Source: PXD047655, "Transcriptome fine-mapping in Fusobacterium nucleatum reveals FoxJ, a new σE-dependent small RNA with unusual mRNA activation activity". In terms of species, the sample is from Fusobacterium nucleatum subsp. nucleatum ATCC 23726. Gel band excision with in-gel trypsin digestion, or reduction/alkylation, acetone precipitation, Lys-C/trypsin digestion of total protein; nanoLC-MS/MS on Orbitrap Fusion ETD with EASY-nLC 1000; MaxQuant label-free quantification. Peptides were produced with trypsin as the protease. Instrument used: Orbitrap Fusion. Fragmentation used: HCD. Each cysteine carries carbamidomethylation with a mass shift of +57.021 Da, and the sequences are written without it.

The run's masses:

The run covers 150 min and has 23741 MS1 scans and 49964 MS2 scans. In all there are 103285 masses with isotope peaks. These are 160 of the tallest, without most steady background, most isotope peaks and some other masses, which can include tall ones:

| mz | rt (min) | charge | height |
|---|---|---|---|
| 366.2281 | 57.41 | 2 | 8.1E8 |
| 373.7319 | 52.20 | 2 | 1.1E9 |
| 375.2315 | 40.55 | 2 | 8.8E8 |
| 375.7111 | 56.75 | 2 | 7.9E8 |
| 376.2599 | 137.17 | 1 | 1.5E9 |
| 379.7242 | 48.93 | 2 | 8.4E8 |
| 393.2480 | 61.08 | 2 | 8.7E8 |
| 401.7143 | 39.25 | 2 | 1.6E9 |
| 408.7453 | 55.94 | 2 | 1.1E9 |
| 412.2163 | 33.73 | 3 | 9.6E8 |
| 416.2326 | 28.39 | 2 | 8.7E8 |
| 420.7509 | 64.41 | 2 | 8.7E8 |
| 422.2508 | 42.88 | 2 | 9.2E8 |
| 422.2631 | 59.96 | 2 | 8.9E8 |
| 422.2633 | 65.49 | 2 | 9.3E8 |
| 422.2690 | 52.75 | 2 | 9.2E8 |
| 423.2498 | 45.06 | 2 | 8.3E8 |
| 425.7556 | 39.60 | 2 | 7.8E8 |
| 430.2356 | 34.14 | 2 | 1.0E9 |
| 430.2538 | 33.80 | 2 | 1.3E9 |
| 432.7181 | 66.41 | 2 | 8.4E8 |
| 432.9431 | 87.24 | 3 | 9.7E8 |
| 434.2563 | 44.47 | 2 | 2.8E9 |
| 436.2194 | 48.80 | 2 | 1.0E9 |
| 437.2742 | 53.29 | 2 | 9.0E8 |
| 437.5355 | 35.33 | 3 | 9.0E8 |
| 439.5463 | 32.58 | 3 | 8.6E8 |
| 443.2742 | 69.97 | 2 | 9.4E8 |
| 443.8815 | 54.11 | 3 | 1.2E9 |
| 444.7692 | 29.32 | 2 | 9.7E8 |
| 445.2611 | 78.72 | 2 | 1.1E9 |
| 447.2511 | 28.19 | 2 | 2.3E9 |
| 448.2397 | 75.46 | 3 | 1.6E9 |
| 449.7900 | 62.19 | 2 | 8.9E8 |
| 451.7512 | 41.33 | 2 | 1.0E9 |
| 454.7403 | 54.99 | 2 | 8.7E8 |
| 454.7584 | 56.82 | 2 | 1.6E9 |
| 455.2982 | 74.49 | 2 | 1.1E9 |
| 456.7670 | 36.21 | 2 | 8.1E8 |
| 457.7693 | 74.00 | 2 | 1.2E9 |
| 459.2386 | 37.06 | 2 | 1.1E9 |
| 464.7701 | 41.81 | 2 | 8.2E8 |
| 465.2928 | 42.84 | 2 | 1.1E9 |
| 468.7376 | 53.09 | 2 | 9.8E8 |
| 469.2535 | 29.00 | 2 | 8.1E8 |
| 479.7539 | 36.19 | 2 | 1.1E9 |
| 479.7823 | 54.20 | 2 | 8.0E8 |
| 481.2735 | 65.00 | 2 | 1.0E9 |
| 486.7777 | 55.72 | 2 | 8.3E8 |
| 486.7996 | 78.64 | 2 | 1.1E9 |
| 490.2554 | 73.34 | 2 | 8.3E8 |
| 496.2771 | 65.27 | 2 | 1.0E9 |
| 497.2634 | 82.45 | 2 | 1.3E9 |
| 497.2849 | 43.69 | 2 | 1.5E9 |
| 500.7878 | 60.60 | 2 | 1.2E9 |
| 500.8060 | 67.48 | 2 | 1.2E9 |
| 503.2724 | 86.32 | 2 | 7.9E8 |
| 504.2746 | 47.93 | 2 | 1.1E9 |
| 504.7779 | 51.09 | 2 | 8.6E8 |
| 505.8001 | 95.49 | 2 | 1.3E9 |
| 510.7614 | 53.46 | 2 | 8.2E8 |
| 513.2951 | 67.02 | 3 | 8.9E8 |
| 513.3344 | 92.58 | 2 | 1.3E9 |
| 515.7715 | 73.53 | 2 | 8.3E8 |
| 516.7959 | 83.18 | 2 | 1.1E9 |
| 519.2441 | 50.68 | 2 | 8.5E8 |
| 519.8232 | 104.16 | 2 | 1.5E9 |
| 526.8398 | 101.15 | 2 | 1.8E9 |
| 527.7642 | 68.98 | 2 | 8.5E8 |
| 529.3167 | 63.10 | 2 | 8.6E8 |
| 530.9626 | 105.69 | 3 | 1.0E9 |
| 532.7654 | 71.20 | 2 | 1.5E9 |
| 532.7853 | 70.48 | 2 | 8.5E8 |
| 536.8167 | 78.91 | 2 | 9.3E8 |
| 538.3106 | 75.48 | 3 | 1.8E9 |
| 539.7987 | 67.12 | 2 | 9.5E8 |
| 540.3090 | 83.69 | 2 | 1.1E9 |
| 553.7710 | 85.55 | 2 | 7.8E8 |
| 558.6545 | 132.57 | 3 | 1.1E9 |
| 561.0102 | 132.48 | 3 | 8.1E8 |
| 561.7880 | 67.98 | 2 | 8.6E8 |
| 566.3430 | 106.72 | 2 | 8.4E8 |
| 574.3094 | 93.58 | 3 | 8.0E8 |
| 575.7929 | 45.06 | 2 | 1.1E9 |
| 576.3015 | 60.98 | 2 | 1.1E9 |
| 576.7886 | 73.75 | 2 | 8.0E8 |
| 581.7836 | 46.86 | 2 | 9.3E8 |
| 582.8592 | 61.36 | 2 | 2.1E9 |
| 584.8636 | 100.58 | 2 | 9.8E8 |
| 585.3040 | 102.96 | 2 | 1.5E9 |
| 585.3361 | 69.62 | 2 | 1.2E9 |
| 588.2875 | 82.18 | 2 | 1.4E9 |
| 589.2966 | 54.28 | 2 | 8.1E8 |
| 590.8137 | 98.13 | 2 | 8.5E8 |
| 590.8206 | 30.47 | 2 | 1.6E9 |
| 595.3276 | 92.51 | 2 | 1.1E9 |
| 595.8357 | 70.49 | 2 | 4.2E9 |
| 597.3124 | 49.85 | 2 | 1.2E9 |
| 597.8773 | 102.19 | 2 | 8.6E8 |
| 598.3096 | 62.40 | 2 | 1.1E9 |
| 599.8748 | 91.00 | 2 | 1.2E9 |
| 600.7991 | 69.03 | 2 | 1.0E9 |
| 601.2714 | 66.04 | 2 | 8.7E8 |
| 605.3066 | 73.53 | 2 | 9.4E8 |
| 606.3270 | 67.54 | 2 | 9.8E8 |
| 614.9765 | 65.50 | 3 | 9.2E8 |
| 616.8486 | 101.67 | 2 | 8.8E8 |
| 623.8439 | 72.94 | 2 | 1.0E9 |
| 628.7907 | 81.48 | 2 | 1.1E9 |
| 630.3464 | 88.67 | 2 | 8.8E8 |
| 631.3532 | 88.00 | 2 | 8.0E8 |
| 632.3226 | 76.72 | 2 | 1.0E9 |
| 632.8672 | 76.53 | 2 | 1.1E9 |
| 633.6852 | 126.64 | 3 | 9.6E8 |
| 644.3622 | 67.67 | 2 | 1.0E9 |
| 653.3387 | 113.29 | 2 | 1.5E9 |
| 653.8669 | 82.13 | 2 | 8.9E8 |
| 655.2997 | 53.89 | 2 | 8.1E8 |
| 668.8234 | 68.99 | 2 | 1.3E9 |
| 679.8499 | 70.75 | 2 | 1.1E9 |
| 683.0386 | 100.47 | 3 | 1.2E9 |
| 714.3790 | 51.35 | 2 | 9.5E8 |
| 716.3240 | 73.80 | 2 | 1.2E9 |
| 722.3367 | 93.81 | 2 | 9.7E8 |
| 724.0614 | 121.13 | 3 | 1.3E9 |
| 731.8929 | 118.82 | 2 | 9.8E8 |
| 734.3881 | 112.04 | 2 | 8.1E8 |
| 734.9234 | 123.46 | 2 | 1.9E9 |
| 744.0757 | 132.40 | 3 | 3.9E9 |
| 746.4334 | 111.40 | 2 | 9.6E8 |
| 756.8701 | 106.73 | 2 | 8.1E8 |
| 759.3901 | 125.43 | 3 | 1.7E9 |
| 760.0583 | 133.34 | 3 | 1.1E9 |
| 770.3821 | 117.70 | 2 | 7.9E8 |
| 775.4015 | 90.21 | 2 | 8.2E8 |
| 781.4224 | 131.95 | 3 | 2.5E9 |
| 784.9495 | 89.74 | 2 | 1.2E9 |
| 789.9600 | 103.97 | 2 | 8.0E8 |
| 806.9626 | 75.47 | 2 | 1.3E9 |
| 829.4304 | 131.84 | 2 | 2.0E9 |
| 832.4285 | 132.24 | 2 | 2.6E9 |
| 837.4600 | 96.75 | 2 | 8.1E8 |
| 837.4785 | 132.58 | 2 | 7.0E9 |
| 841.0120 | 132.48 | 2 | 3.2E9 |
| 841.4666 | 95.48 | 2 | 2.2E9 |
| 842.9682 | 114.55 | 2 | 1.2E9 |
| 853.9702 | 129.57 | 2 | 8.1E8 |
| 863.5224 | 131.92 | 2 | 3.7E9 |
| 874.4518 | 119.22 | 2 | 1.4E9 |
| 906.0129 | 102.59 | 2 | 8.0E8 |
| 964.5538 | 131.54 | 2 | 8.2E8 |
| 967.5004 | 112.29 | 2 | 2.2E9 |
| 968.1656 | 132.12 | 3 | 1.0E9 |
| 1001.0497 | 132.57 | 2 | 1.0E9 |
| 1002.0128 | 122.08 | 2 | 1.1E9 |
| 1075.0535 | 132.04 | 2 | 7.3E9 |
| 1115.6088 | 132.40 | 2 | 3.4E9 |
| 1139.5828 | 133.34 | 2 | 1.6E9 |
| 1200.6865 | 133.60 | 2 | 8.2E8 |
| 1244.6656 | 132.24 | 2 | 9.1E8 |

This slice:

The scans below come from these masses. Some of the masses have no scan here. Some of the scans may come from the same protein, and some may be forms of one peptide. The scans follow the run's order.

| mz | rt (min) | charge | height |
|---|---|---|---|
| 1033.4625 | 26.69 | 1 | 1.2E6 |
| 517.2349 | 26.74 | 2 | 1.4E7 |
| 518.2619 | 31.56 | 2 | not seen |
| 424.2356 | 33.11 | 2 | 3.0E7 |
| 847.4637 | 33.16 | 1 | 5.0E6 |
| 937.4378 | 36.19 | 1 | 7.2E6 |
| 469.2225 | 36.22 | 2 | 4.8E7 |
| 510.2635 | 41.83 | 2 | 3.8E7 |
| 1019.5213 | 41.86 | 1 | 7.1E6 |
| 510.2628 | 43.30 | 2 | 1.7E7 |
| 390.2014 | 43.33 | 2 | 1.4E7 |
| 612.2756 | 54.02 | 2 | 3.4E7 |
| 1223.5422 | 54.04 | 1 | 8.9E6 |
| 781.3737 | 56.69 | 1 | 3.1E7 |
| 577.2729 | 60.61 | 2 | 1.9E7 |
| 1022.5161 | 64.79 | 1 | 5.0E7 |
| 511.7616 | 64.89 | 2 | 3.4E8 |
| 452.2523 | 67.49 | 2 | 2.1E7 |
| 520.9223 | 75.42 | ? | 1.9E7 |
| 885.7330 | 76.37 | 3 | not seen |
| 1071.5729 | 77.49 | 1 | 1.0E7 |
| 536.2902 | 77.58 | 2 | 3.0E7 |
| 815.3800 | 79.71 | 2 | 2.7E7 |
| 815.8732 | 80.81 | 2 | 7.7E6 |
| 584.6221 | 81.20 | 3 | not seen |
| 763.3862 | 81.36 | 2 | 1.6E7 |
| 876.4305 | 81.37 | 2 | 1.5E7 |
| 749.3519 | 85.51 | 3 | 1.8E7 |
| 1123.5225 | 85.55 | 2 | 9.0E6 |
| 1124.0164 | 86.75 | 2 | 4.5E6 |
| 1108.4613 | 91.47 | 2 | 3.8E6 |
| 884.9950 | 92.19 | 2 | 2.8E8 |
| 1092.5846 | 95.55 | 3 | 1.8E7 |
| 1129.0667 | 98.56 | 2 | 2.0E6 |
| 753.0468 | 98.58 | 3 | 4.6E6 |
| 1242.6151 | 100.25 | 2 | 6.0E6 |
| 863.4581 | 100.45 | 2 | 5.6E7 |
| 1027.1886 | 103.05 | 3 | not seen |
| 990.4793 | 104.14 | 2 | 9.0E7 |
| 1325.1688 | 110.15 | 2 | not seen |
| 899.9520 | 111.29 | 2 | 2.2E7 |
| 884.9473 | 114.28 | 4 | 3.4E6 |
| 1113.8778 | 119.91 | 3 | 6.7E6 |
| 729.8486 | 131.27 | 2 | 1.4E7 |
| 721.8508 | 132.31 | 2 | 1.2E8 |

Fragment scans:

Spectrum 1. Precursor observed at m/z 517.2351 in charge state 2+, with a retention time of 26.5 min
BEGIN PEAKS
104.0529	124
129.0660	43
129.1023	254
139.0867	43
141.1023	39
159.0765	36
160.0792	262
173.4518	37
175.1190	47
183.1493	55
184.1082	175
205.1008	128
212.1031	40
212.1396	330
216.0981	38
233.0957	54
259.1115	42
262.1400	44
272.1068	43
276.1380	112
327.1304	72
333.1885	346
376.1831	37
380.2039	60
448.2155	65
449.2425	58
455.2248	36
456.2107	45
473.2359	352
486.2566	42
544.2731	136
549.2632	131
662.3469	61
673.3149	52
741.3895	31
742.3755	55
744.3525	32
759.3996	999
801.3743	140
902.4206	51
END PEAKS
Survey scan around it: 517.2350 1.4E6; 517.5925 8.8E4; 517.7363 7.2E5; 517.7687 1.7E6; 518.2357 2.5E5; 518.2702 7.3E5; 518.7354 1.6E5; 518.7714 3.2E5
Peak annotations:
104.0529,immonium M
129.1023,y1-H2O
205.1008,a2
233.0957,b2
262.1400,y2
272.1068,b3-H2O
327.1304,int PND
376.1831,y3
455.2248,y4-H2O
456.2107,y4-NH3
473.2359,y4
544.2731,y5
673.3149,y6
744.3525,y7
801.3743,y8
902.4206,y9
Peptide matches:
1. MTGAEAPNDK	99%

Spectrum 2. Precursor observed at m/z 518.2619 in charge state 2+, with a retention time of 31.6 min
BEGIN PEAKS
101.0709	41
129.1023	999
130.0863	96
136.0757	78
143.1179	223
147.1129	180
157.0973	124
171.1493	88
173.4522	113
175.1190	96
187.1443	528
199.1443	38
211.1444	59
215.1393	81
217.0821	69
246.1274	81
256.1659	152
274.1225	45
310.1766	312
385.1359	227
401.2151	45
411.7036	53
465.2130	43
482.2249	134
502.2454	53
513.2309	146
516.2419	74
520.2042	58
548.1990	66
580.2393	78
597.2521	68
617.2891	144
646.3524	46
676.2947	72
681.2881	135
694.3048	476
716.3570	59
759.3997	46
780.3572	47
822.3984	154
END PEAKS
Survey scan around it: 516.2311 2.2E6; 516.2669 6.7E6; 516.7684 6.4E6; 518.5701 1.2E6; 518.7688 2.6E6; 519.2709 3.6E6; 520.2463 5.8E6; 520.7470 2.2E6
Peak annotations:
129.1023,a2
130.0863,y1-NH3
147.1129,y1
157.0973,b2
256.1659,b3
401.2151,y4-CH4SO
465.2130,y4
516.2419,y5-CH4SO
580.2393,y5
617.2891,y6-CH4SO
681.2881,y6
716.3570,y7-CH4SO
780.3572,y7
Peptide matches:
1. GVVVTN[+0.9840]GNM[+15.9949]K	98%

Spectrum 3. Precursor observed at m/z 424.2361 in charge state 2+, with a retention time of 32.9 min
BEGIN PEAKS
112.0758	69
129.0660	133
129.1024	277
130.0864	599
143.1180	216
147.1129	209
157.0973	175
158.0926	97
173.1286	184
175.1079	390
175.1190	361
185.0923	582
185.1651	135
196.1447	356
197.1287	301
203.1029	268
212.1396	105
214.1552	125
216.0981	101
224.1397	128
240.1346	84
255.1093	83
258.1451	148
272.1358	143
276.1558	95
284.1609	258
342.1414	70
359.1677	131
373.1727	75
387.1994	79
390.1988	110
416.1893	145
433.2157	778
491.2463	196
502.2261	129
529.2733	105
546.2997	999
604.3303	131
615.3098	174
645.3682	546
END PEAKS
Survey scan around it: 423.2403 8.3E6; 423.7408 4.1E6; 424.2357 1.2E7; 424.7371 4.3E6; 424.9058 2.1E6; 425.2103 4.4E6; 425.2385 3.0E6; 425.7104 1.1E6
Peak annotations:
158.0926,y1-NH3
175.1079,a2
175.1190,y1
185.0923,b2-H2O
203.1029,b2
240.1346,int LGS-H2O
258.1451,int LGS
272.1358,y2-NH3
284.1609,b3-H2O
359.1677,y3-NH3
416.1893,y4-NH3
433.2157,y4
529.2733,y5-NH3
546.2997,y5
645.3682,y6
Peptide matches:
1. TTVLGSNR	99%

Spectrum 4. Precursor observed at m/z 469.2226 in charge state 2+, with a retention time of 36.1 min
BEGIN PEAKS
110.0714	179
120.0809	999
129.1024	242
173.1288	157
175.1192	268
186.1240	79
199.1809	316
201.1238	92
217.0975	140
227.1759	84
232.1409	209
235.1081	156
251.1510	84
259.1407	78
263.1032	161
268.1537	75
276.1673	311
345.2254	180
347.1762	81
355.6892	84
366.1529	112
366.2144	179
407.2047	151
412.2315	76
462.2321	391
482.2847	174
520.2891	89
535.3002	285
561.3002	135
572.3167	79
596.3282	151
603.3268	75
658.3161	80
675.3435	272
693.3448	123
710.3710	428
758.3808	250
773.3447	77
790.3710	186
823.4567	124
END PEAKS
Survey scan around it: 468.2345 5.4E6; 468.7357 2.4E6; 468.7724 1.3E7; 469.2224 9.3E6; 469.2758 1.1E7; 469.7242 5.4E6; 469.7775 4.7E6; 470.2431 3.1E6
Peak annotations:
120.0809,immonium F
175.1192,y1
235.1081,a2
259.1407,y2-NH3
263.1032,b2
276.1673,y2
462.2321,y4
561.3002,y5
658.3161,y6-NH3
675.3435,y6
773.3447,y7-NH3
790.3710,y7
Peptide matches:
1. FDNVGETR	99%
Looks chimeric with: ILNNHIGR/2 at m/z 468.77, with b2 227.1759, y2 232.1409, y3 345.2254, y4 482.2847, y5 596.3282, y6 710.3710, y7 823.4567

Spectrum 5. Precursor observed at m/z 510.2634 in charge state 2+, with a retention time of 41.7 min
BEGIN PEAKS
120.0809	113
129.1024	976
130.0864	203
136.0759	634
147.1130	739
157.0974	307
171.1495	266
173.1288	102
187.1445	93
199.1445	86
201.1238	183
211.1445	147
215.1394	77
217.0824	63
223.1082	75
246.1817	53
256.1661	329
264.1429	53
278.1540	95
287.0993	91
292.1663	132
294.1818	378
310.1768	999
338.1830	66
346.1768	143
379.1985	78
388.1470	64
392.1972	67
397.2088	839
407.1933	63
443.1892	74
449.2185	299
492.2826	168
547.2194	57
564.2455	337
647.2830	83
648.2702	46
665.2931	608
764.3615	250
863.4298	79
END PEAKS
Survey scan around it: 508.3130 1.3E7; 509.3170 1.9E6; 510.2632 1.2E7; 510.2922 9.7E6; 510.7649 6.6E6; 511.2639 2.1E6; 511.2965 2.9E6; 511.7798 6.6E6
Relative to scan 2, the neutral mass is about 16.00 Da lighter. The peaks in common include scan 2's b2, b3 and y1. Moved by the same mass: that scan's y4 to 449.2185, y5 to 564.2455, y6 to 665.2931, y7 to 764.3615.
Peak annotations:
129.1024,a2
130.0864,y1-NH3
147.1130,y1
157.0974,b2
171.1495,int VV-CO
173.1288,int VT-CO
199.1445,int VV
201.1238,int VT
217.0824,int TN[+0.9840]
256.1661,b3
278.1540,y2
287.0993,int N[+0.9840]GN
388.1470,int TN[+0.9840]GN
392.1972,y3
449.2185,y4
547.2194,y5-NH3
564.2455,y5
647.2830,y6-H2O
648.2702,y6-NH3
665.2931,y6
764.3615,y7
863.4298,y8
Peptide matches:
1. GVVVTN[+0.9840]GNMK	98%

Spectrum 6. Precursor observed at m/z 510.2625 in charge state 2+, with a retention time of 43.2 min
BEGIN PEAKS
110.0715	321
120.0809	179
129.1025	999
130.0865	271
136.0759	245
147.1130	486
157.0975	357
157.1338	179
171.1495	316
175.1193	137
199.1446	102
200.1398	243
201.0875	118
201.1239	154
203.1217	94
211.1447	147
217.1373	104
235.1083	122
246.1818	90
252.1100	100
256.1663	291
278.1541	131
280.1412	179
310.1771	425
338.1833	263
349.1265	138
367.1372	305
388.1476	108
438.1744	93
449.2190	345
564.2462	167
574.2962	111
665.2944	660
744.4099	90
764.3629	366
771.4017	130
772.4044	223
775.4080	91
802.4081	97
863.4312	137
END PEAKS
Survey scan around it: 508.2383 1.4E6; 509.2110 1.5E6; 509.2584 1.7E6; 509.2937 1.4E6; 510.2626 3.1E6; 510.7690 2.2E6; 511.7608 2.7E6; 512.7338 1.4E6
The same precursor as scan 5, but 2 min later. The peaks in common include scan 5's b3, y1, y2, y4, y5, y6, y7 and y8.
Peak annotations:
129.1025,a2
130.0865,y1-NH3
147.1130,y1
157.0975,b2
171.1495,int VV-CO
199.1446,int VV
201.1239,int VT
256.1663,b3
278.1541,y2
388.1476,int TN[+0.9840]GN
449.2190,y4
564.2462,y5
665.2944,y6
764.3629,y7
863.4312,y8
Peptide matches:
1. GVVVTN[+0.9840]GNMK	98%

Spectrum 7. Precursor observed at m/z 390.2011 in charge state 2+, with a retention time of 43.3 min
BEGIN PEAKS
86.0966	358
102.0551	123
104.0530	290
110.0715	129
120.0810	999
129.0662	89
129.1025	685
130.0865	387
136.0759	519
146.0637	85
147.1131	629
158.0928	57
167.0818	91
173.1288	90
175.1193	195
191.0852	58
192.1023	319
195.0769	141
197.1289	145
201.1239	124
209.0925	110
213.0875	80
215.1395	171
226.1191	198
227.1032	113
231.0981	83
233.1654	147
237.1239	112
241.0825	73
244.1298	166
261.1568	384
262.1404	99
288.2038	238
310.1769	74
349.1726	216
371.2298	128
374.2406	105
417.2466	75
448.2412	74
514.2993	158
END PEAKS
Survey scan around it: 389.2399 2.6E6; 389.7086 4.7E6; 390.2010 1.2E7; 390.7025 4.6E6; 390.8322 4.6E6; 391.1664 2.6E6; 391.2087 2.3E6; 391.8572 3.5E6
Peak annotations:
86.0966,immonium L/I
104.0530,immonium M
129.1025,y1-H2O
130.0865,y1-NH3
147.1131,y1
191.0852,a2
244.1298,y2-H2O
262.1404,y2
349.1726,y3
448.2412,y4
Peptide matches:
1. MSLVSDK	98%

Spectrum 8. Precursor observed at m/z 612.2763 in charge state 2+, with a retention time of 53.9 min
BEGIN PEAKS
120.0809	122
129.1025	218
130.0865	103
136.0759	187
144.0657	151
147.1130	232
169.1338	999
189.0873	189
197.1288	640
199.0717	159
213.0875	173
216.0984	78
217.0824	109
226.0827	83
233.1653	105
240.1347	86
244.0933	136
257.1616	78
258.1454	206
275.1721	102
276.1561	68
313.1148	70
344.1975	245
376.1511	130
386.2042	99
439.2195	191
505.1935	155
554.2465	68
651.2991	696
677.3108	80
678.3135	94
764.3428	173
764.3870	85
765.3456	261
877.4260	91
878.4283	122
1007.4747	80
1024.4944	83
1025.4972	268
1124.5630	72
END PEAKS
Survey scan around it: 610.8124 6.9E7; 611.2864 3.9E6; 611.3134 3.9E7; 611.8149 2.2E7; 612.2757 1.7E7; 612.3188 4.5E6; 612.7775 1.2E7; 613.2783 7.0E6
Peak annotations:
129.1025,y1-H2O
130.0865,y1-NH3
136.0759,immonium Y
147.1130,y1
189.0873,a2
199.0717,b2-H2O
217.0824,b2
258.1454,y2-H2O
276.1561,y2
313.1148,b3-H2O
376.1511,int PDY
439.2195,y3
505.1935,int PDYE
554.2465,y4
651.2991,y5
764.3870,y6
1007.4747,y8
Peptide matches:
1. DTNELPDYEK	99%

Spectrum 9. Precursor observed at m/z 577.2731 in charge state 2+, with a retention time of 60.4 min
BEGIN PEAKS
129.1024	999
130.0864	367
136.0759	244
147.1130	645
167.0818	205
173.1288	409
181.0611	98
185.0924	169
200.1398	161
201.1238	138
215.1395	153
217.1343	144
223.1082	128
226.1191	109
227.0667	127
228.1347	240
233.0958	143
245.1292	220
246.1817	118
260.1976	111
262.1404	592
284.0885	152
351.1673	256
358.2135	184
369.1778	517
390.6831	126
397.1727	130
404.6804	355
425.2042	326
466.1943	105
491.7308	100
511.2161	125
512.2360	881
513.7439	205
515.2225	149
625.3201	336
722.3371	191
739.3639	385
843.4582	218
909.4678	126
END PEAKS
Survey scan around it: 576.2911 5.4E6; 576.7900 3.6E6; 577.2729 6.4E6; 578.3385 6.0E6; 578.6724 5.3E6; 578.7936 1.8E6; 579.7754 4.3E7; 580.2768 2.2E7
Peak annotations:
129.1024,y1-H2O
130.0864,y1-NH3
136.0759,immonium Y
147.1130,y1
173.1288,int IS-CO
200.1398,int LN-CO
201.1238,int IS
227.0667,b2-H2O
228.1347,int LN
262.1404,y2
284.0885,b3-H2O
397.1727,b4-H2O
425.2042,y3
511.2161,b5-H2O
512.2360,y4
625.3201,y5
722.3371,y6-NH3
739.3639,y6
909.4678,y8
Peptide matches:
1. EN[+0.9840]GLNISYDK	98%

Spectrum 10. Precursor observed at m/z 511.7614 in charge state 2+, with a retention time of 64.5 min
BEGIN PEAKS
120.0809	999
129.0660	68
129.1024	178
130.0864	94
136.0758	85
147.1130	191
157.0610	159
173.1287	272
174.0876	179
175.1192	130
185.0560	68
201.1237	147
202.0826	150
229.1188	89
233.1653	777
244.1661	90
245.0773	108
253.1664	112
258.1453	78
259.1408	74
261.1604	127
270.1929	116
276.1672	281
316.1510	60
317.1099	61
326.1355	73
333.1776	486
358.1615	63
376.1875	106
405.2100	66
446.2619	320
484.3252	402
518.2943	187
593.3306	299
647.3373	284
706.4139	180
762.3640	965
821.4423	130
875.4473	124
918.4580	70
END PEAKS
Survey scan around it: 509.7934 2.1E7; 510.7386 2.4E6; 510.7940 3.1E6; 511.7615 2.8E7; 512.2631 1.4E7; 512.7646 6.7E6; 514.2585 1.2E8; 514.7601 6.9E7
Peak annotations:
120.0809,immonium F
129.1024,y1-H2O
130.0864,y1-NH3
147.1130,y1
174.0876,a2
185.0560,b2-NH3
202.0826,b2
258.1453,y2-H2O
316.1510,y3-NH3
317.1099,b3
333.1776,y3
376.1875,int DLF
446.2619,y4
593.3306,y5
706.4139,y6
821.4423,y7
Peptide matches:
1. NSDLFIGEK	98%

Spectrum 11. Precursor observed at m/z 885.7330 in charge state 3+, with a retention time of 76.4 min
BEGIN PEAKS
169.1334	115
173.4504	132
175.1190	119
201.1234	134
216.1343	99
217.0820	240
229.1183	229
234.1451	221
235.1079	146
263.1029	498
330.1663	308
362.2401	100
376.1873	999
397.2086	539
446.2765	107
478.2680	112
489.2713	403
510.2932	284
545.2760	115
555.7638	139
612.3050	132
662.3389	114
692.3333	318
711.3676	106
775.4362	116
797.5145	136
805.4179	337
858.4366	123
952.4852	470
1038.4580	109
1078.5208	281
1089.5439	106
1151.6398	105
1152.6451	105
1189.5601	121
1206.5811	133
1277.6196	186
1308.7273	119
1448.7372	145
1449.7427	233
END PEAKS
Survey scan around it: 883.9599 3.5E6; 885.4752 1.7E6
Peak annotations:
175.1190,y1
201.1234,a2
229.1183,b2
545.2760,y9(2+)
692.3333,y6
805.4179,y7
952.4852,y8
1089.5439,y9
Peptide matches:
1. VELTHDYDGEN[+0.9840]GSFHFISQNSTR as its M+1 isotope	85%
2. VELTHDYDGENGSFHFISQNSTR as its M+2 isotope	5%
The 1 Da shift has two readings: isotope or deamidation.

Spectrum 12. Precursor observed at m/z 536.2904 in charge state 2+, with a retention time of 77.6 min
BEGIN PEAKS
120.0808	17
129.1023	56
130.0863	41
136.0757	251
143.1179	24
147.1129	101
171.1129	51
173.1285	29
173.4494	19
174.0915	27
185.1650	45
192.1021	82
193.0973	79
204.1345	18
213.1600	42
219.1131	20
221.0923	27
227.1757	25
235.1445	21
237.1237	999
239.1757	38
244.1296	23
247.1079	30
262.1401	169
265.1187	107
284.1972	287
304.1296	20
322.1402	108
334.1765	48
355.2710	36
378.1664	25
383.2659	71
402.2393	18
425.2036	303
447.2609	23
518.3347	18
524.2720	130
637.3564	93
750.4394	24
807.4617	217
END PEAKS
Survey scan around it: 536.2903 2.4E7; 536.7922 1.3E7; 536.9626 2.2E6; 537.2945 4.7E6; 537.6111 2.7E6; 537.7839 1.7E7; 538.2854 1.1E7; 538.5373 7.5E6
Peak annotations:
129.1023,y1-H2O
130.0863,y1-NH3
136.0757,immonium Y
143.1179,int GL-CO
147.1129,y1
171.1129,int GL
185.1650,int LV-CO
193.0973,int YG-CO
213.1600,int LV
221.0923,int YG
227.1757,int LL
237.1237,a2
244.1296,y2-H2O
247.1079,b2-H2O
262.1401,y2
265.1187,b2
284.1972,int GLL
304.1296,b3-H2O
322.1402,b3
334.1765,int YGL
378.1664,int VYD
383.2659,int GLLV
425.2036,y3
447.2609,int YGLL
524.2720,y4
637.3564,y5
750.4394,y6
807.4617,y7
Peptide matches:
1. TYGLLVYDK	99%

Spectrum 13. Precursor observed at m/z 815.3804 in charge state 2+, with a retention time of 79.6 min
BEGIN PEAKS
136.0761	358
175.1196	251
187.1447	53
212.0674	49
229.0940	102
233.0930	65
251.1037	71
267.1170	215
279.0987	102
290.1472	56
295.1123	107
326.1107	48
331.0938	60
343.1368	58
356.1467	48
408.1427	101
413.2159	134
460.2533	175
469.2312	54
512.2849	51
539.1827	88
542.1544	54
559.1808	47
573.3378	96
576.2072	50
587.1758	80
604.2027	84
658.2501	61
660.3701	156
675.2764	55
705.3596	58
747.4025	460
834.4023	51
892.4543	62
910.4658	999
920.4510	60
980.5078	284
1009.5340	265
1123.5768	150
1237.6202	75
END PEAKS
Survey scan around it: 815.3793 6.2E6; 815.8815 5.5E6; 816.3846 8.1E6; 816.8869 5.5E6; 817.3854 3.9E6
Peak annotations:
136.0761,immonium Y
175.1196,y1
229.0940,int NN
251.1037,a2
279.0987,b2
290.1472,y2
343.1368,int NNN
460.2533,y4
573.3378,y5
604.2027,b5-NH3
660.3701,y6
747.4025,y7
892.4543,y8-H2O
910.4658,y8
1009.5340,y9
1123.5768,y10
1237.6202,y11
Peptide matches:
1. YDNNNVYSSLGLDR	99%

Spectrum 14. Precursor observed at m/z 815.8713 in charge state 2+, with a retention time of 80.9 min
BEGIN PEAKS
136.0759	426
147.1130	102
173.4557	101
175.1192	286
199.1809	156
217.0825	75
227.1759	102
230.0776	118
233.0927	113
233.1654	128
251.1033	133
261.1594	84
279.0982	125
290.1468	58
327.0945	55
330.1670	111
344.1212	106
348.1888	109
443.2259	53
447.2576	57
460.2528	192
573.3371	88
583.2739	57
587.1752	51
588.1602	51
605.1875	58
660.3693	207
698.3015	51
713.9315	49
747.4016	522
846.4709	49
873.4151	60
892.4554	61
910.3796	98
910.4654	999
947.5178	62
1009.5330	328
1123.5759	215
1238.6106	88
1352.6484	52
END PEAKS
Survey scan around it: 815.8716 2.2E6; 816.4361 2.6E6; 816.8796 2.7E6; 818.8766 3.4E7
Compared with scan 13, this peptide measures about 0.98 Da heavier. Recurring here: that scan's y2, y4, y5, y6, y7, y8, y9 and y10. Moved by the same mass: scan 13's y11 to 1238.6106.
Peak annotations:
136.0759,immonium Y
175.1192,y1
230.0776,int DN
251.1033,a2
279.0982,b2
290.1468,y2
344.1212,int NN[+0.9840]N
443.2259,y4-NH3
460.2528,y4
573.3371,y5
605.1875,b5-NH3
660.3693,y6
747.4016,y7
892.4554,y8-H2O
910.4654,y8
1009.5330,y9
1123.5759,y10
1238.6106,y11
1352.6484,y12
Peptide matches:
1. YDNN[+0.9840]NVYSSLGLDR	85%
2. YDN[+0.9840]NNVYSSLGLDR	15%
Localization is not certain.

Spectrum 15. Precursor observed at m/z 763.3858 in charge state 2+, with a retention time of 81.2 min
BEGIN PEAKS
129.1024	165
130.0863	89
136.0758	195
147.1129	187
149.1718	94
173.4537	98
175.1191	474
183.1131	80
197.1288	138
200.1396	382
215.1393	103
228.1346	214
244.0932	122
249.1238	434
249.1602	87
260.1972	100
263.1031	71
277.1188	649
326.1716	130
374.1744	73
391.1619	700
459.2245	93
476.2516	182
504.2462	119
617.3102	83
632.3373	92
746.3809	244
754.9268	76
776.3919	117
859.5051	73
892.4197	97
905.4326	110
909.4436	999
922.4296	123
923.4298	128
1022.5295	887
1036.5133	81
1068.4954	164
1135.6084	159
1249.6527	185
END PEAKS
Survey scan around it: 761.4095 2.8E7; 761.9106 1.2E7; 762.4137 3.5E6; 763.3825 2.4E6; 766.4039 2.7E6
Peak annotations:
136.0758,immonium Y
175.1191,y1
197.1288,int TL-H2O
200.1396,int NI-CO
215.1393,int TL
228.1346,int NI
244.0932,int EN
249.1238,a2
277.1188,b2
391.1619,b3
476.2516,a4
504.2462,b4
632.3373,y5
746.3809,y6
892.4197,y7-NH3
909.4436,y7
1022.5295,y8
1135.6084,y9
1249.6527,y10
Peptide matches:
1. FENIIYNNTLER	99%

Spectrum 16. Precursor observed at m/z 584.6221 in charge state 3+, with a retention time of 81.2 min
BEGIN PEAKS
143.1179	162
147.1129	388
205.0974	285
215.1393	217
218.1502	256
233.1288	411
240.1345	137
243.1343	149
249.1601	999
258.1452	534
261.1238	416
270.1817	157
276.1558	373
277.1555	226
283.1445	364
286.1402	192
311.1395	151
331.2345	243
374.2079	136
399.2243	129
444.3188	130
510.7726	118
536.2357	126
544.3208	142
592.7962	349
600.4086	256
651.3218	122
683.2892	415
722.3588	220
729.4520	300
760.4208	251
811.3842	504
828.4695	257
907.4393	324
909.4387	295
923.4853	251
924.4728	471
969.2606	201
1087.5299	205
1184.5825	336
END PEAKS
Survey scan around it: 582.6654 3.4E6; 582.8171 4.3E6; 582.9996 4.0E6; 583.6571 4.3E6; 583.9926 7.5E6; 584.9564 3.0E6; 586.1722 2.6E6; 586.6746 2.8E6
Peak annotations:
147.1129,y1
205.0974,int FG
233.1288,int PY-CO
249.1601,a2
258.1452,y2-H2O
261.1238,int PY
276.1558,y2
277.1555,b2
283.1445,int YF-CO
311.1395,int YF
374.2079,int PYI
536.2357,int KYED
592.7962,y9(2+)
683.2892,y5
811.3842,y6
907.4393,y7-NH3
924.4728,y7
1087.5299,y8
1184.5825,y9
Peptide matches:
1. IYFGSPYIKYEDEK	99%

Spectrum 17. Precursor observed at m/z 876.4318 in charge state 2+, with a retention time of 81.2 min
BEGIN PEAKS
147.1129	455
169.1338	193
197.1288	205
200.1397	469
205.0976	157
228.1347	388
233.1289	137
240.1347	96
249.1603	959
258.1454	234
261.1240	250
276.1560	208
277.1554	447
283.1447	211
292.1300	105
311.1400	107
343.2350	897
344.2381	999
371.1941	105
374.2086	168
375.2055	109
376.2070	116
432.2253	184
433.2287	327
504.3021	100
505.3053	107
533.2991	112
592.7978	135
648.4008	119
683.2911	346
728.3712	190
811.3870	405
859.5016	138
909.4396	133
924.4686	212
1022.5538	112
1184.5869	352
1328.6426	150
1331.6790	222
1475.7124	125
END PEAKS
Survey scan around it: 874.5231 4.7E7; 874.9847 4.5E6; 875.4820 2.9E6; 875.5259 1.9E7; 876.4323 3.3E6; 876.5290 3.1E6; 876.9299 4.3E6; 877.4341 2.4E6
Same neutral mass as scan 16, at another charge and at about the same time. Shared peaks include that scan's b2, y1, y2, y5, y6, y7, y9 and y9(2+).
Peak annotations:
147.1129,y1
249.1603,a2
258.1454,y2-H2O
276.1560,y2
277.1554,b2
292.1300,int FGS
374.2086,int PYI
592.7978,y9(2+)
683.2911,y5
811.3870,y6
924.4686,y7
1184.5869,y9
1328.6426,y11
1475.7124,y12
Peptide matches:
1. IYFGSPYIKYEDEK	99%

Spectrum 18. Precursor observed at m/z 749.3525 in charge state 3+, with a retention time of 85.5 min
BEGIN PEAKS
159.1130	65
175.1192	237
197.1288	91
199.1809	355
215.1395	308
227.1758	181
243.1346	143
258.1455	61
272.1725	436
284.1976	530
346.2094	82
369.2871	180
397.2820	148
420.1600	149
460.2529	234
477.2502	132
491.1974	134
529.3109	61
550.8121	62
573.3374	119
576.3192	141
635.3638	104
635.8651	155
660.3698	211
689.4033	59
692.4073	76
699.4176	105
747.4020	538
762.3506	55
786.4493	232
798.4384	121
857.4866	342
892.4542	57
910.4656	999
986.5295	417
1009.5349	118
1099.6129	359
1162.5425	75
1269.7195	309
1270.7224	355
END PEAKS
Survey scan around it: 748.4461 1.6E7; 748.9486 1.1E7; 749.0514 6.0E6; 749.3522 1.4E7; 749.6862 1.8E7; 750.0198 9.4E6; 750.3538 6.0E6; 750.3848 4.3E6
Compared with scan 13, this peptide measures about 616.29 Da heavier. The peaks in common include scan 13's y1, y4, y5, y6, y7, y8 and y9.
Peak annotations:
175.1192,y1
215.1395,a2
243.1346,b2
258.1455,int SLG
460.2529,y4
573.3374,y5
660.3698,y6
747.4020,y7
762.3506,b6-H2O
892.4542,y8-H2O
910.4656,y8
1009.5349,y9
Peptide matches:
1. ELMDKYDNNNVYSSLGLDR	90%
Looks chimeric with: IIGLLEASGIKEPR/2 at m/z 748.45, with b2 227.1758, y2 272.1725, b3 284.1976, b4 397.2820, y4 529.3109, y6 699.4176, y7 786.4493, y8 857.4866, y9 986.5295, y10 1099.6129, y12 1269.7195

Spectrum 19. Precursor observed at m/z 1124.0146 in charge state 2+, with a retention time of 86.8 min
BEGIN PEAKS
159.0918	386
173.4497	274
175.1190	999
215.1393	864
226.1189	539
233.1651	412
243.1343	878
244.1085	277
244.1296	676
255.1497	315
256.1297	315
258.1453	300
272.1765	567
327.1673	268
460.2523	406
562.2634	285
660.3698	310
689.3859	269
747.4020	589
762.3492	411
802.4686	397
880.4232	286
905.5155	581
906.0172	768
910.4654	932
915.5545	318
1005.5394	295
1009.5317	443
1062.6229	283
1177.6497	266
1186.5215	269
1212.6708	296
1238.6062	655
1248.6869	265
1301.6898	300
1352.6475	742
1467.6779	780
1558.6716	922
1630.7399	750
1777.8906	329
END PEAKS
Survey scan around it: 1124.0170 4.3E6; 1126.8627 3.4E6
Compared with scan 18, the neutral mass is about 0.98 Da heavier. The peaks in common include scan 18's b2, y1, y4, y6, y7, y8 and y9.
Peak annotations:
175.1190,y1
215.1393,a2
243.1343,b2
244.1296,int DK
258.1453,int SLG
460.2523,y4
660.3698,y6
747.4020,y7
762.3492,b6-H2O
910.4654,y8
1009.5317,y9
1238.6062,y11
1352.6475,y12
1467.6779,y13
1630.7399,y14
Peptide matches:
1. ELMDKYDNNN[+0.9840]VYSSLGLDR	90%
2. ELMDKYDNN[+0.9840]NVYSSLGLDR	5%
Localization is not certain.

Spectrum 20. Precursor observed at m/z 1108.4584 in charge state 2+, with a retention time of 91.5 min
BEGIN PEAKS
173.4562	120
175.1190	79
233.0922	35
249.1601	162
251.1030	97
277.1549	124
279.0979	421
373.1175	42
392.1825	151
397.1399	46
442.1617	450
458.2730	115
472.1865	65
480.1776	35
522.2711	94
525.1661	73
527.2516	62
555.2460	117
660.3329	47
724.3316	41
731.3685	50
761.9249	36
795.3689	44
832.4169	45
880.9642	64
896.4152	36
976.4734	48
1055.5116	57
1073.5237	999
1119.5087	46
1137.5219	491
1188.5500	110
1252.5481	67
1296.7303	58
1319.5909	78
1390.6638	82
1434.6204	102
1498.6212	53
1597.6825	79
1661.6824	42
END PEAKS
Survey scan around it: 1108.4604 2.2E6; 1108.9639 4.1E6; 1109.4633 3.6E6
Peak annotations:
175.1190,y1
249.1601,int YL-CO
251.1030,a2
277.1549,int YL
279.0979,b2
392.1825,int DYL
442.1617,b3
458.2730,y4-CH4SO
522.2711,y4
525.1661,int YDMD
527.2516,a4
555.2460,b4
660.3329,y6-CH4SO
724.3316,y6
731.3685,y7-CH4SO
795.3689,y7
832.4169,y8-CH4SO
896.4152,y8
976.4734,y10-CH4SO
1073.5237,y11-CH4SO
1119.5087,y11-H2O
1137.5219,y11
1188.5500,y12-CH4SO
1252.5481,y12
1319.5909,y13-CH4SO
1434.6204,y14-CH4SO
1498.6212,y14
1597.6825,y15-CH4SO
1661.6824,y15
Peptide matches:
1. YDYLYDMDPGSTASDLM[+15.9949]SR	99%

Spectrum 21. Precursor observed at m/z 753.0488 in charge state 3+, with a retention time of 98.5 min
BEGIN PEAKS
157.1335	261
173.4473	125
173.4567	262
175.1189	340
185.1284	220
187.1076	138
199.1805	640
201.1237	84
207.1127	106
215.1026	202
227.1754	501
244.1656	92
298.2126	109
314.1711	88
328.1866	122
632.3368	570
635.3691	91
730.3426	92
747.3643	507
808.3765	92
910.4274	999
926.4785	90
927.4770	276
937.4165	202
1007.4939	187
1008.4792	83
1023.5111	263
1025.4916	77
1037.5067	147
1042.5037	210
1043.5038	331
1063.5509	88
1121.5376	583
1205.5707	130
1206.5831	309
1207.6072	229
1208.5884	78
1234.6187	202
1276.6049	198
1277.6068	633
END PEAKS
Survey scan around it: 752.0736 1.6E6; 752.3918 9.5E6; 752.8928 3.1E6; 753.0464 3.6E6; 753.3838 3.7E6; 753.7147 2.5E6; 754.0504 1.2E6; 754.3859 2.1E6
Peak annotations:
157.1335,a2
175.1189,y1
185.1284,b2
199.1805,int II-CO
227.1754,int II
314.1711,b3
632.3368,y5
730.3426,y6-NH3
747.3643,y6
910.4274,y7
1007.4939,b8
1023.5111,y8
1121.5376,b9
1234.6187,b10
Peptide matches:
1. LAEFNRFENIIYN[+0.9840]NTLER	98%

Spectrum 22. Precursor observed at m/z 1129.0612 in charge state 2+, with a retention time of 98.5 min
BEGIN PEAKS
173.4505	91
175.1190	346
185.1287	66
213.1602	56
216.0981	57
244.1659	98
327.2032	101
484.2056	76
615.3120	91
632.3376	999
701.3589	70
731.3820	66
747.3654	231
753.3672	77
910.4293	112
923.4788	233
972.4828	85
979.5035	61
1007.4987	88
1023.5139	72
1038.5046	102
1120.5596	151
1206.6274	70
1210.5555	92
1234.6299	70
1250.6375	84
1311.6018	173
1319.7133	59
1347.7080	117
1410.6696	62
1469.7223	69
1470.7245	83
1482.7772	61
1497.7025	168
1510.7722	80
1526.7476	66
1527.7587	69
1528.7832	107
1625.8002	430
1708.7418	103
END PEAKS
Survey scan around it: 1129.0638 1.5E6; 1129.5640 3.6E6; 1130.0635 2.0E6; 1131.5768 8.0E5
The same neutral mass as scan 21, in a different charge state and at about the same time. Shared peaks include that scan's b2, b8, b10, y1, y5, y6, y7 and y8.
Peak annotations:
175.1190,y1
185.1287,b2
216.0981,int NT
615.3120,y5-NH3
632.3376,y5
731.3820,b6
747.3654,y6
910.4293,y7
972.4828,y15(2+)
979.5035,a8
1007.4987,b8
1023.5139,y8
1120.5596,p-NH3(2+)
1206.6274,a10
1234.6299,b10
1250.6375,y10
1319.7133,a11
1347.7080,b11
1482.7772,a12
1510.7722,b12
1526.7476,y12
1527.7587,y12 isotope
1625.8002,b13
Peptide matches:
1. LAEFNRFENIIYN[+0.9840]NTLER	99%

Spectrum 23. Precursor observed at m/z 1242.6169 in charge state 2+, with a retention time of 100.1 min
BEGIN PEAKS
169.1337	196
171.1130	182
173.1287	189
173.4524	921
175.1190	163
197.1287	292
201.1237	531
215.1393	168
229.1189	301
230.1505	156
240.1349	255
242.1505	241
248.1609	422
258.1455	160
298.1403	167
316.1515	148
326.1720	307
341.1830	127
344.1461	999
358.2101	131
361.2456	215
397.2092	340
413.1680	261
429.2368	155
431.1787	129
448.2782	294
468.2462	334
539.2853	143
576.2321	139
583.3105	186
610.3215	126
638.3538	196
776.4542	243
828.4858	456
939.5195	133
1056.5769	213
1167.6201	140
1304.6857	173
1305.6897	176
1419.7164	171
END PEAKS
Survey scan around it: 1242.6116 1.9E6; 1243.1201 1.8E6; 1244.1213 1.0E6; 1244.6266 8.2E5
Peak annotations:
201.1237,a2
229.1189,b2
230.1505,y2-H2O
248.1609,y2
316.1515,a3
344.1461,b3
361.2456,y3
431.1787,int DDIS
448.2782,y4
776.4542,y7
939.5195,y8
1167.6201,y10
1304.6857,y11
1305.6897,y11 isotope
1419.7164,y12
Peptide matches:
1. IDDISYGSTIDHDLYTNLSLTK	90%

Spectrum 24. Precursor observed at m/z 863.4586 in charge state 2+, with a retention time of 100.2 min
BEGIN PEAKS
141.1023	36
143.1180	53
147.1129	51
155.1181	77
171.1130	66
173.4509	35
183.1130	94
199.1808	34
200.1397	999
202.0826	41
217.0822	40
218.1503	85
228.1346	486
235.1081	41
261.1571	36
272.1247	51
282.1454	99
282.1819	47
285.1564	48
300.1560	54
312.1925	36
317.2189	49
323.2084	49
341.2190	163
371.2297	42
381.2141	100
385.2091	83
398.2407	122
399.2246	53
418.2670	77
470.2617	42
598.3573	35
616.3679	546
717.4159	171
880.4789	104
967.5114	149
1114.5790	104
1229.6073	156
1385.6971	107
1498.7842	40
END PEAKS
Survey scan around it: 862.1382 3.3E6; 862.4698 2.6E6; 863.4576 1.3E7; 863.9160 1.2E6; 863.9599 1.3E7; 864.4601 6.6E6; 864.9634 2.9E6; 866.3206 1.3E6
Peak annotations:
143.1180,int LG-CO
147.1129,y1
171.1130,int LG
200.1397,a2
218.1503,y2
228.1346,b2
235.1081,int FS
272.1247,int GVD
282.1454,int TPT-H2O
300.1560,int TPT
317.2189,y3
323.2084,b3-H2O
341.2190,b3
381.2141,b4-NH3
385.2091,int LGVD
398.2407,b4
399.2246,int PTTV
418.2670,y4
470.2617,int PTTVA
598.3573,y6-H2O
616.3679,y6
717.4159,y7
880.4789,y8
967.5114,y9
1114.5790,y10
1229.6073,y11
1385.6971,y13
1498.7842,y14
Peptide matches:
1. NILGVDFSYTPTTVAK	99%

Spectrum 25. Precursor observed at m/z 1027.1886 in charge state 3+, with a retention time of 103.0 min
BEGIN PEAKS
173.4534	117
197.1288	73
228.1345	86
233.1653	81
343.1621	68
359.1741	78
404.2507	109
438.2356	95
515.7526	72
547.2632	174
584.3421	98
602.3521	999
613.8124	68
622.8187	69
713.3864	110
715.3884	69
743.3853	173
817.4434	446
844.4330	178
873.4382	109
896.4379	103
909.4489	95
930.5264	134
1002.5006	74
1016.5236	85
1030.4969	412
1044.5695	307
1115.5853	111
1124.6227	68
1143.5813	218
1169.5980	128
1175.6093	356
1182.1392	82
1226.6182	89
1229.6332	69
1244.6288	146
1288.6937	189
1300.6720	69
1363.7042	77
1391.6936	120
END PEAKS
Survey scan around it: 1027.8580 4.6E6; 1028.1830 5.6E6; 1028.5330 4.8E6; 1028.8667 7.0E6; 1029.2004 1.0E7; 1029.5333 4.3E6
Peak annotations:
197.1288,int PV
228.1345,int NI
343.1621,int PTGS
359.1741,int LMN
404.2507,y4
515.7526,b9(2+)
547.2632,b4
584.3421,y6-H2O
602.3521,y6
613.8124,b11-H2O(2+)
622.8187,b11(2+)
713.3864,y7-NH3
715.3884,a6
743.3853,b6
817.4434,y8
844.4330,b7
896.4379,b16(2+)
930.5264,y9
1002.5006,a9
1016.5236,y19-H2O(2+)
1030.4969,b9
1044.5695,y10
1115.5853,a10
1143.5813,b10
1175.6093,y11
1226.6182,b11-H2O
1244.6288,b11
1288.6937,y12
1363.7042,a12
1391.6936,b12
Peptide matches:
1. FQRDPVTGEITFTNNALMNISQPTGSIK	99%

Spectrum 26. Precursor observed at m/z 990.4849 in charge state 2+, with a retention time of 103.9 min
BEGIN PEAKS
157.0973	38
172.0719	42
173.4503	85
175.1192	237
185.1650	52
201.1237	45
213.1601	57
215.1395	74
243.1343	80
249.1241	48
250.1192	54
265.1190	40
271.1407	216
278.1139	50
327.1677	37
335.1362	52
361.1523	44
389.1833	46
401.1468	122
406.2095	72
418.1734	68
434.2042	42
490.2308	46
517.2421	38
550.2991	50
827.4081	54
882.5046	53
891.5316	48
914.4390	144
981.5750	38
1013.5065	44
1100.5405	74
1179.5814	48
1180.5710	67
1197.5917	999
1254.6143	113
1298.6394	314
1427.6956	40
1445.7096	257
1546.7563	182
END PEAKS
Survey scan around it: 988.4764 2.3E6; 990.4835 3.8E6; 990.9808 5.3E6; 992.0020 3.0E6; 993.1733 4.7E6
Peak annotations:
157.0973,b2
172.0719,int GN
175.1192,y1
249.1241,int TF
250.1192,int NY-CO
265.1190,int YT
271.1407,b3
278.1139,int NY
335.1362,int GNY
406.2095,a4
434.2042,b4
490.2308,int NFLD
517.2421,b5-H2O
550.2991,y4
827.4081,y6
914.4390,y7
1013.5065,y8
1100.5405,y9
1179.5814,y10-H2O
1180.5710,y10-NH3
1197.5917,y10
1298.6394,y11
1427.6956,y12-H2O
1445.7096,y12
1546.7563,y13
Peptide matches:
1. VGNYTFTPSVSYNFLDR	90%

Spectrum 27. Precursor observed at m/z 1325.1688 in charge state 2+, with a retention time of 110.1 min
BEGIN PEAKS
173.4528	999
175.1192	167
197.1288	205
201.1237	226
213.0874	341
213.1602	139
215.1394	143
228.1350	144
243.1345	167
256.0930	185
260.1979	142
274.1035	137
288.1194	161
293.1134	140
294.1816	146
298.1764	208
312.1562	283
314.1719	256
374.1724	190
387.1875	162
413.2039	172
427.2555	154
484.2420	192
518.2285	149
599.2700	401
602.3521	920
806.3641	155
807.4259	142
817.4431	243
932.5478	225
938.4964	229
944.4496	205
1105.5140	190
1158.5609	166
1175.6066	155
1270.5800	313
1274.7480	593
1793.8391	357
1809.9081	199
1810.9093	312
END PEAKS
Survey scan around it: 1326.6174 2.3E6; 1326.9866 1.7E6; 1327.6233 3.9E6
Peak annotations:
213.0874,b2
260.1979,y2
288.1194,int TGE
298.1764,int PVT
312.1562,b3
387.1875,int VTGE
413.2039,b4
484.2420,int PVTGE
599.2700,b6
602.3521,y6
817.4431,y8
1175.6066,y11
Peptide matches:
1. DPVTGEITFTNNALMNISQPTGSIK as its M+1 isotope	85%

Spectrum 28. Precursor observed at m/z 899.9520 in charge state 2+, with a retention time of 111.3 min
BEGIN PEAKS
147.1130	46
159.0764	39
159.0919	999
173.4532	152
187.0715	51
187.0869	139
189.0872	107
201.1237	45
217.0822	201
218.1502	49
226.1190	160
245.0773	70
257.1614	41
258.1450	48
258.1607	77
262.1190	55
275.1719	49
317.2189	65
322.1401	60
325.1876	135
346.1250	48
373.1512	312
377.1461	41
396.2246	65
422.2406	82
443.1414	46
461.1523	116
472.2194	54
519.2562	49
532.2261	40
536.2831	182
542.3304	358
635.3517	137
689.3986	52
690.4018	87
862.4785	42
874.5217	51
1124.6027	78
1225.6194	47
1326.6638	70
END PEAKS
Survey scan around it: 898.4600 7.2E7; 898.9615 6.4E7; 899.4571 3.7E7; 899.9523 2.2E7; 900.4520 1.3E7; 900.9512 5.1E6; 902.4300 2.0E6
Peak annotations:
147.1130,y1
159.0764,a2
159.0919,immonium W
187.0715,b2
189.0872,int TD-CO
201.1237,int VT
217.0822,int TD
257.1614,y2-H2O
258.1450,y2-NH3
262.1190,int FN
275.1719,y2
373.1512,b3
377.1461,int DFN
422.2406,y3
472.2194,b4
519.2562,y4-NH3
536.2831,y4
635.3517,y5
862.4785,y7
1225.6194,y10
1326.6638,y11
Peptide matches:
1. DAWVTTDFNIVNFQK as its M+1 isotope	99%

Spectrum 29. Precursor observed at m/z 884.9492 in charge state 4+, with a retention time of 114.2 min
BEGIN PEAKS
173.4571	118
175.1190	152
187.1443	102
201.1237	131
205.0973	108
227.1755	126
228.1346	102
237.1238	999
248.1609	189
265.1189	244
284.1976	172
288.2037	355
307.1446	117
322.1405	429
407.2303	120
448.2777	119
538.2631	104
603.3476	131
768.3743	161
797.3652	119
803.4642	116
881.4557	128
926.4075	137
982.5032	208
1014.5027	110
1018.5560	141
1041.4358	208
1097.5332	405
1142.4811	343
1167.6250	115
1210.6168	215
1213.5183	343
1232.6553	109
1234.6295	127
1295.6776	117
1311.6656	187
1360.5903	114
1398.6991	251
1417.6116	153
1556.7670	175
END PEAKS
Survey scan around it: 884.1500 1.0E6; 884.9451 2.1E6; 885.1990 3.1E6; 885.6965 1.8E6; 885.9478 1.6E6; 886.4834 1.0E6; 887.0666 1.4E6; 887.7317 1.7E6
Against scan 23, the neutral mass is about 1052.55 Da heavier. Shared peaks include that scan's y2, y4 and y10.
Peak annotations:
237.1238,a2
248.1609,y2
265.1189,b2
284.1976,int GLL
322.1405,b3
448.2777,y4
1014.5027,y18(2+)
1167.6250,y10
Peptide matches:
1. TYGLLVYDKIDDISYGSTIDHDLYTNLSLTK	60%

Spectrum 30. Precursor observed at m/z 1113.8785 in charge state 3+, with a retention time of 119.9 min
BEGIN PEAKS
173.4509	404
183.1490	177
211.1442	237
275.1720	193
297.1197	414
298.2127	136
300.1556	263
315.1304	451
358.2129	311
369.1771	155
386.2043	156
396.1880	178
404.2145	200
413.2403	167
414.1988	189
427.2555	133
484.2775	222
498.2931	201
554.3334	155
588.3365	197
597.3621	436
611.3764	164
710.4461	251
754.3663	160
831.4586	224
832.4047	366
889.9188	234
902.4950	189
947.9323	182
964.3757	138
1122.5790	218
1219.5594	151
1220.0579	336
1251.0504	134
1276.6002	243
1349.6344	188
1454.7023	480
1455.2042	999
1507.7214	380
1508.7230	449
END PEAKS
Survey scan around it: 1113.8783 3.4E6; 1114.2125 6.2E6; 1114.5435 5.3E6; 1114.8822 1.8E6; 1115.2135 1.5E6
Peak annotations:
315.1304,b4-H2O
358.2129,int PLF
414.1988,b5-H2O
427.2555,y3-H2O
484.2775,y4-H2O
832.4047,y15(2+)
889.9188,y16(2+)
902.4950,b9
1219.5594,y22(2+)
1220.0579,y22(2+) isotope
1349.6344,y24(2+)
1454.7023,y26(2+)
1455.2042,y26(2+) isotope
Peptide matches:
1. SGSTVPLFITIQSDDDYGAATSMGFLYGNRR	60%

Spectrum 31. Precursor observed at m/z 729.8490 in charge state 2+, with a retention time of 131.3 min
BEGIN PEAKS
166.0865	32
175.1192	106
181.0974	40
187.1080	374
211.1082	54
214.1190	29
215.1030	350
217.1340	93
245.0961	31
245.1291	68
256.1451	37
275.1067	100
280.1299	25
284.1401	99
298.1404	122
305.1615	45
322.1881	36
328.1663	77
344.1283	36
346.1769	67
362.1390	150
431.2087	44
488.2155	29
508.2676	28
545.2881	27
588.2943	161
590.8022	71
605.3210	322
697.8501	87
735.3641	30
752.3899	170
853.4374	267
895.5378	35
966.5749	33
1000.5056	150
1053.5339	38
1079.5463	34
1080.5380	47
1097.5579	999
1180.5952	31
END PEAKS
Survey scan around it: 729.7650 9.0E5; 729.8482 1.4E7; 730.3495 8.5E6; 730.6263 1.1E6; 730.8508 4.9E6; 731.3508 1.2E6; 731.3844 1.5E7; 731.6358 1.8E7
Peak annotations:
175.1192,y1
187.1080,a2
215.1030,b2
217.1340,int PF-CO
245.0961,int M[+15.9949]P
245.1291,int PF
256.1451,int PW-CO
284.1401,int PW
298.1404,b3-CH4SO
305.1615,y2-NH3
322.1881,y2
328.1663,int PFT-H2O
344.1283,b3-H2O
346.1769,int PFT
362.1390,b3
431.2087,int FPW
508.2676,y3
588.2943,y4-NH3
605.3210,y4
697.8501,p-CH4SO(2+)
735.3641,y5-NH3
752.3899,y5
853.4374,y6
1000.5056,y7
1079.5463,y8-H2O
1080.5380,y8-NH3
1097.5579,y8
1180.5952,y9-CH4SO
Peptide matches:
1. DVM[+15.9949]PFTFPWFR	99%

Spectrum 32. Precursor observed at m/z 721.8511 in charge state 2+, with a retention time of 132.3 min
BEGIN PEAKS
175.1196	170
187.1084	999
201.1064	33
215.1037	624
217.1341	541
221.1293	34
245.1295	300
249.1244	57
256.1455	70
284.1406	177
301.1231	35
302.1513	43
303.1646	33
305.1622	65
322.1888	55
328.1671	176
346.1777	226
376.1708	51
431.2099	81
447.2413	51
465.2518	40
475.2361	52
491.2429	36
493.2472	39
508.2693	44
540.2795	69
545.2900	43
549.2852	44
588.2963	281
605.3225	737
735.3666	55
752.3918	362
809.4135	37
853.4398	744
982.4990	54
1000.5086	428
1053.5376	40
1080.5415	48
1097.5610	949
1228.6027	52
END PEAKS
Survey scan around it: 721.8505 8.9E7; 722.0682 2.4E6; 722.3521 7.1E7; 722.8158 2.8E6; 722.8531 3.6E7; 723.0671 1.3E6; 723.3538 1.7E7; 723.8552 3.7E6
Relative to scan 31, this peptide measures about 16.00 Da lighter. The peaks in common include scan 31's y1, y2, y3, y4, y5, y6, y7 and y8.
Peak annotations:
175.1196,y1
187.1084,a2
215.1037,b2
217.1341,int PF-CO
221.1293,int FT-CO
245.1295,int PF
249.1244,int FT
256.1455,int PW-CO
284.1406,int PW
305.1622,y2-NH3
322.1888,y2
328.1671,int PFT-H2O
346.1777,int PFT
376.1708,int MPF
431.2099,int FPW
475.2361,int VMPF
491.2429,y3-NH3
493.2472,int PFTF
508.2693,y3
540.2795,y8-H2O(2+)
549.2852,y8(2+)
588.2963,y4-NH3
605.3225,y4
735.3666,y5-NH3
752.3918,y5
853.4398,y6
982.4990,y7-H2O
1000.5086,y7
1080.5415,y8-NH3
1097.5610,y8
1228.6027,y9
Peptide matches:
1. DVMPFTFPWFR	99%

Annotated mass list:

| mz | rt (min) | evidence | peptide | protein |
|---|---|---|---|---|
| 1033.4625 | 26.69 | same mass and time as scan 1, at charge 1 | MTGAEAPNDK | Organic solvent tolerance protein OstA (D5RAL8) |
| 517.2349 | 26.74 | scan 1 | MTGAEAPNDK | Organic solvent tolerance protein OstA (D5RAL8) |
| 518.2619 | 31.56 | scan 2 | GVVVTN[+0.9840]GNM[+15.9949]K | Organic solvent tolerance protein OstA (D5RAL8) |
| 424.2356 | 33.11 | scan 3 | TTVLGSNR | Organic solvent tolerance protein OstA (D5RAL8) |
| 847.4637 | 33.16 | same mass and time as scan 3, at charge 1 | TTVLGSNR | Organic solvent tolerance protein OstA (D5RAL8) |
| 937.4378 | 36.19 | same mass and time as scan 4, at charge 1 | FDNVGETR | Organic solvent tolerance protein OstA (D5RAL8) |
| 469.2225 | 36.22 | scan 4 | FDNVGETR | Organic solvent tolerance protein OstA (D5RAL8) |
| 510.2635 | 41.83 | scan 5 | GVVVTN[+0.9840]GNMK | Organic solvent tolerance protein OstA (D5RAL8) |
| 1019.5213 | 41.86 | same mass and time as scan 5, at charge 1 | GVVVTN[+0.9840]GNMK | Organic solvent tolerance protein OstA (D5RAL8) |
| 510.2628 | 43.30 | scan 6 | GVVVTN[+0.9840]GNMK | Organic solvent tolerance protein OstA (D5RAL8) |
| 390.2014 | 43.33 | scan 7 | MSLVSDK | Organic solvent tolerance protein OstA (D5RAL8) |
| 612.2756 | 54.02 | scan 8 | DTNELPDYEK | Organic solvent tolerance protein OstA (D5RAL8) |
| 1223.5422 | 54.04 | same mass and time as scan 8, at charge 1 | DTNELPDYEK | Organic solvent tolerance protein OstA (D5RAL8) |
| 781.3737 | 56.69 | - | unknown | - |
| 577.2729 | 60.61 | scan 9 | EN[+0.9840]GLNISYDK | Organic solvent tolerance protein OstA (D5RAL8) |
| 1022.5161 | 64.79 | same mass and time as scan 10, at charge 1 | NSDLFIGEK | Organic solvent tolerance protein OstA (D5RAL8) |
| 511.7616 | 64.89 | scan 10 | NSDLFIGEK | Organic solvent tolerance protein OstA (D5RAL8) |
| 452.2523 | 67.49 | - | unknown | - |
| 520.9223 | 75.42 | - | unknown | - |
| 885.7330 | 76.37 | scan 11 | VELTHDYDGEN[+0.9840]GSFHFISQNSTR as its M+1 isotope | Organic solvent tolerance protein OstA (D5RAL8) |
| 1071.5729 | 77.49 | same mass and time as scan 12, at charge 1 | TYGLLVYDK | Organic solvent tolerance protein OstA (D5RAL8) |
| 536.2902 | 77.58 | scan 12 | TYGLLVYDK | Organic solvent tolerance protein OstA (D5RAL8) |
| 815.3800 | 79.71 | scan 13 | YDNNNVYSSLGLDR | Organic solvent tolerance protein OstA (D5RAL8) |
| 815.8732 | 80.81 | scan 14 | YDNN[+0.9840]NVYSSLGLDR (site uncertain) | Organic solvent tolerance protein OstA (D5RAL8) |
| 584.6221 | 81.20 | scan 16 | IYFGSPYIKYEDEK | Organic solvent tolerance protein OstA (D5RAL8) |
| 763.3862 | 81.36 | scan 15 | FENIIYNNTLER | Organic solvent tolerance protein OstA (D5RAL8) |
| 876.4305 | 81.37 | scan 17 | IYFGSPYIKYEDEK | Organic solvent tolerance protein OstA (D5RAL8) |
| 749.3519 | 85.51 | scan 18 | ELMDKYDNNNVYSSLGLDR | Organic solvent tolerance protein OstA (D5RAL8) |
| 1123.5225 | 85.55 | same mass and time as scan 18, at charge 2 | ELMDKYDNNNVYSSLGLDR | Organic solvent tolerance protein OstA (D5RAL8) |
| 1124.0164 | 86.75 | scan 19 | ELMDKYDNNN[+0.9840]VYSSLGLDR (site uncertain) | Organic solvent tolerance protein OstA (D5RAL8) |
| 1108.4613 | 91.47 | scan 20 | YDYLYDMDPGSTASDLM[+15.9949]SR | Organic solvent tolerance protein OstA (D5RAL8) |
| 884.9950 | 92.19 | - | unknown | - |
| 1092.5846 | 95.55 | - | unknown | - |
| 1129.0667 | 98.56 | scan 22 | LAEFNRFENIIYN[+0.9840]NTLER | Organic solvent tolerance protein OstA (D5RAL8) |
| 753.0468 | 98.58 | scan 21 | LAEFNRFENIIYN[+0.9840]NTLER | Organic solvent tolerance protein OstA (D5RAL8) |
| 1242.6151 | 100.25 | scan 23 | IDDISYGSTIDHDLYTNLSLTK | Organic solvent tolerance protein OstA (D5RAL8) |
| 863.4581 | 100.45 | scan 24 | NILGVDFSYTPTTVAK | Organic solvent tolerance protein OstA (D5RAL8) |
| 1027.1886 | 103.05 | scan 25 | FQRDPVTGEITFTNNALMNISQPTGSIK | Organic solvent tolerance protein OstA (D5RAL8) |
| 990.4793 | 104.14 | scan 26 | VGNYTFTPSVSYNFLDR | Organic solvent tolerance protein OstA (D5RAL8) |
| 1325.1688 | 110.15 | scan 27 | DPVTGEITFTNNALMNISQPTGSIK as its M+1 isotope | Organic solvent tolerance protein OstA (D5RAL8) |
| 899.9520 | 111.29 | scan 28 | DAWVTTDFNIVNFQK as its M+1 isotope | Organic solvent tolerance protein OstA (D5RAL8) |
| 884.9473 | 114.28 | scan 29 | TYGLLVYDKIDDISYGSTIDHDLYTNLSLTK (uncertain) | Organic solvent tolerance protein OstA (D5RAL8), if the peptide is right |
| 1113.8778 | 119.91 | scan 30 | SGSTVPLFITIQSDDDYGAATSMGFLYGNRR (uncertain) | Organic solvent tolerance protein OstA (D5RAL8), if the peptide is right |
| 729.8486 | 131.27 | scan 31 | DVM[+15.9949]PFTFPWFR | Organic solvent tolerance protein OstA (D5RAL8) |
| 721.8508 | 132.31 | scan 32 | DVMPFTFPWFR | Organic solvent tolerance protein OstA (D5RAL8) |

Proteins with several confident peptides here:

- Scans 1, 2, 3, 4, 5, 6, 7, 8, 9, 10, 11, 12, 13, 14, 15, 16, 17, 18, 19, 20, 21, 22, 23, 24, 25, 26, 27, 28, 31 and 32: 23 peptides of Organic solvent tolerance protein OstA (HMPREF0397_0253, D5RAL8). These scans cover residues 46-55, 61-88, 117-140, 145-159, 185-204, 267-274, 292-301, 308-330, 338-356, 387-393, 395-425, 436-454, 466-475, 499-514, 532-548 and 559-584 of its 1168 residues. Scans 29 and 30 may belong here too.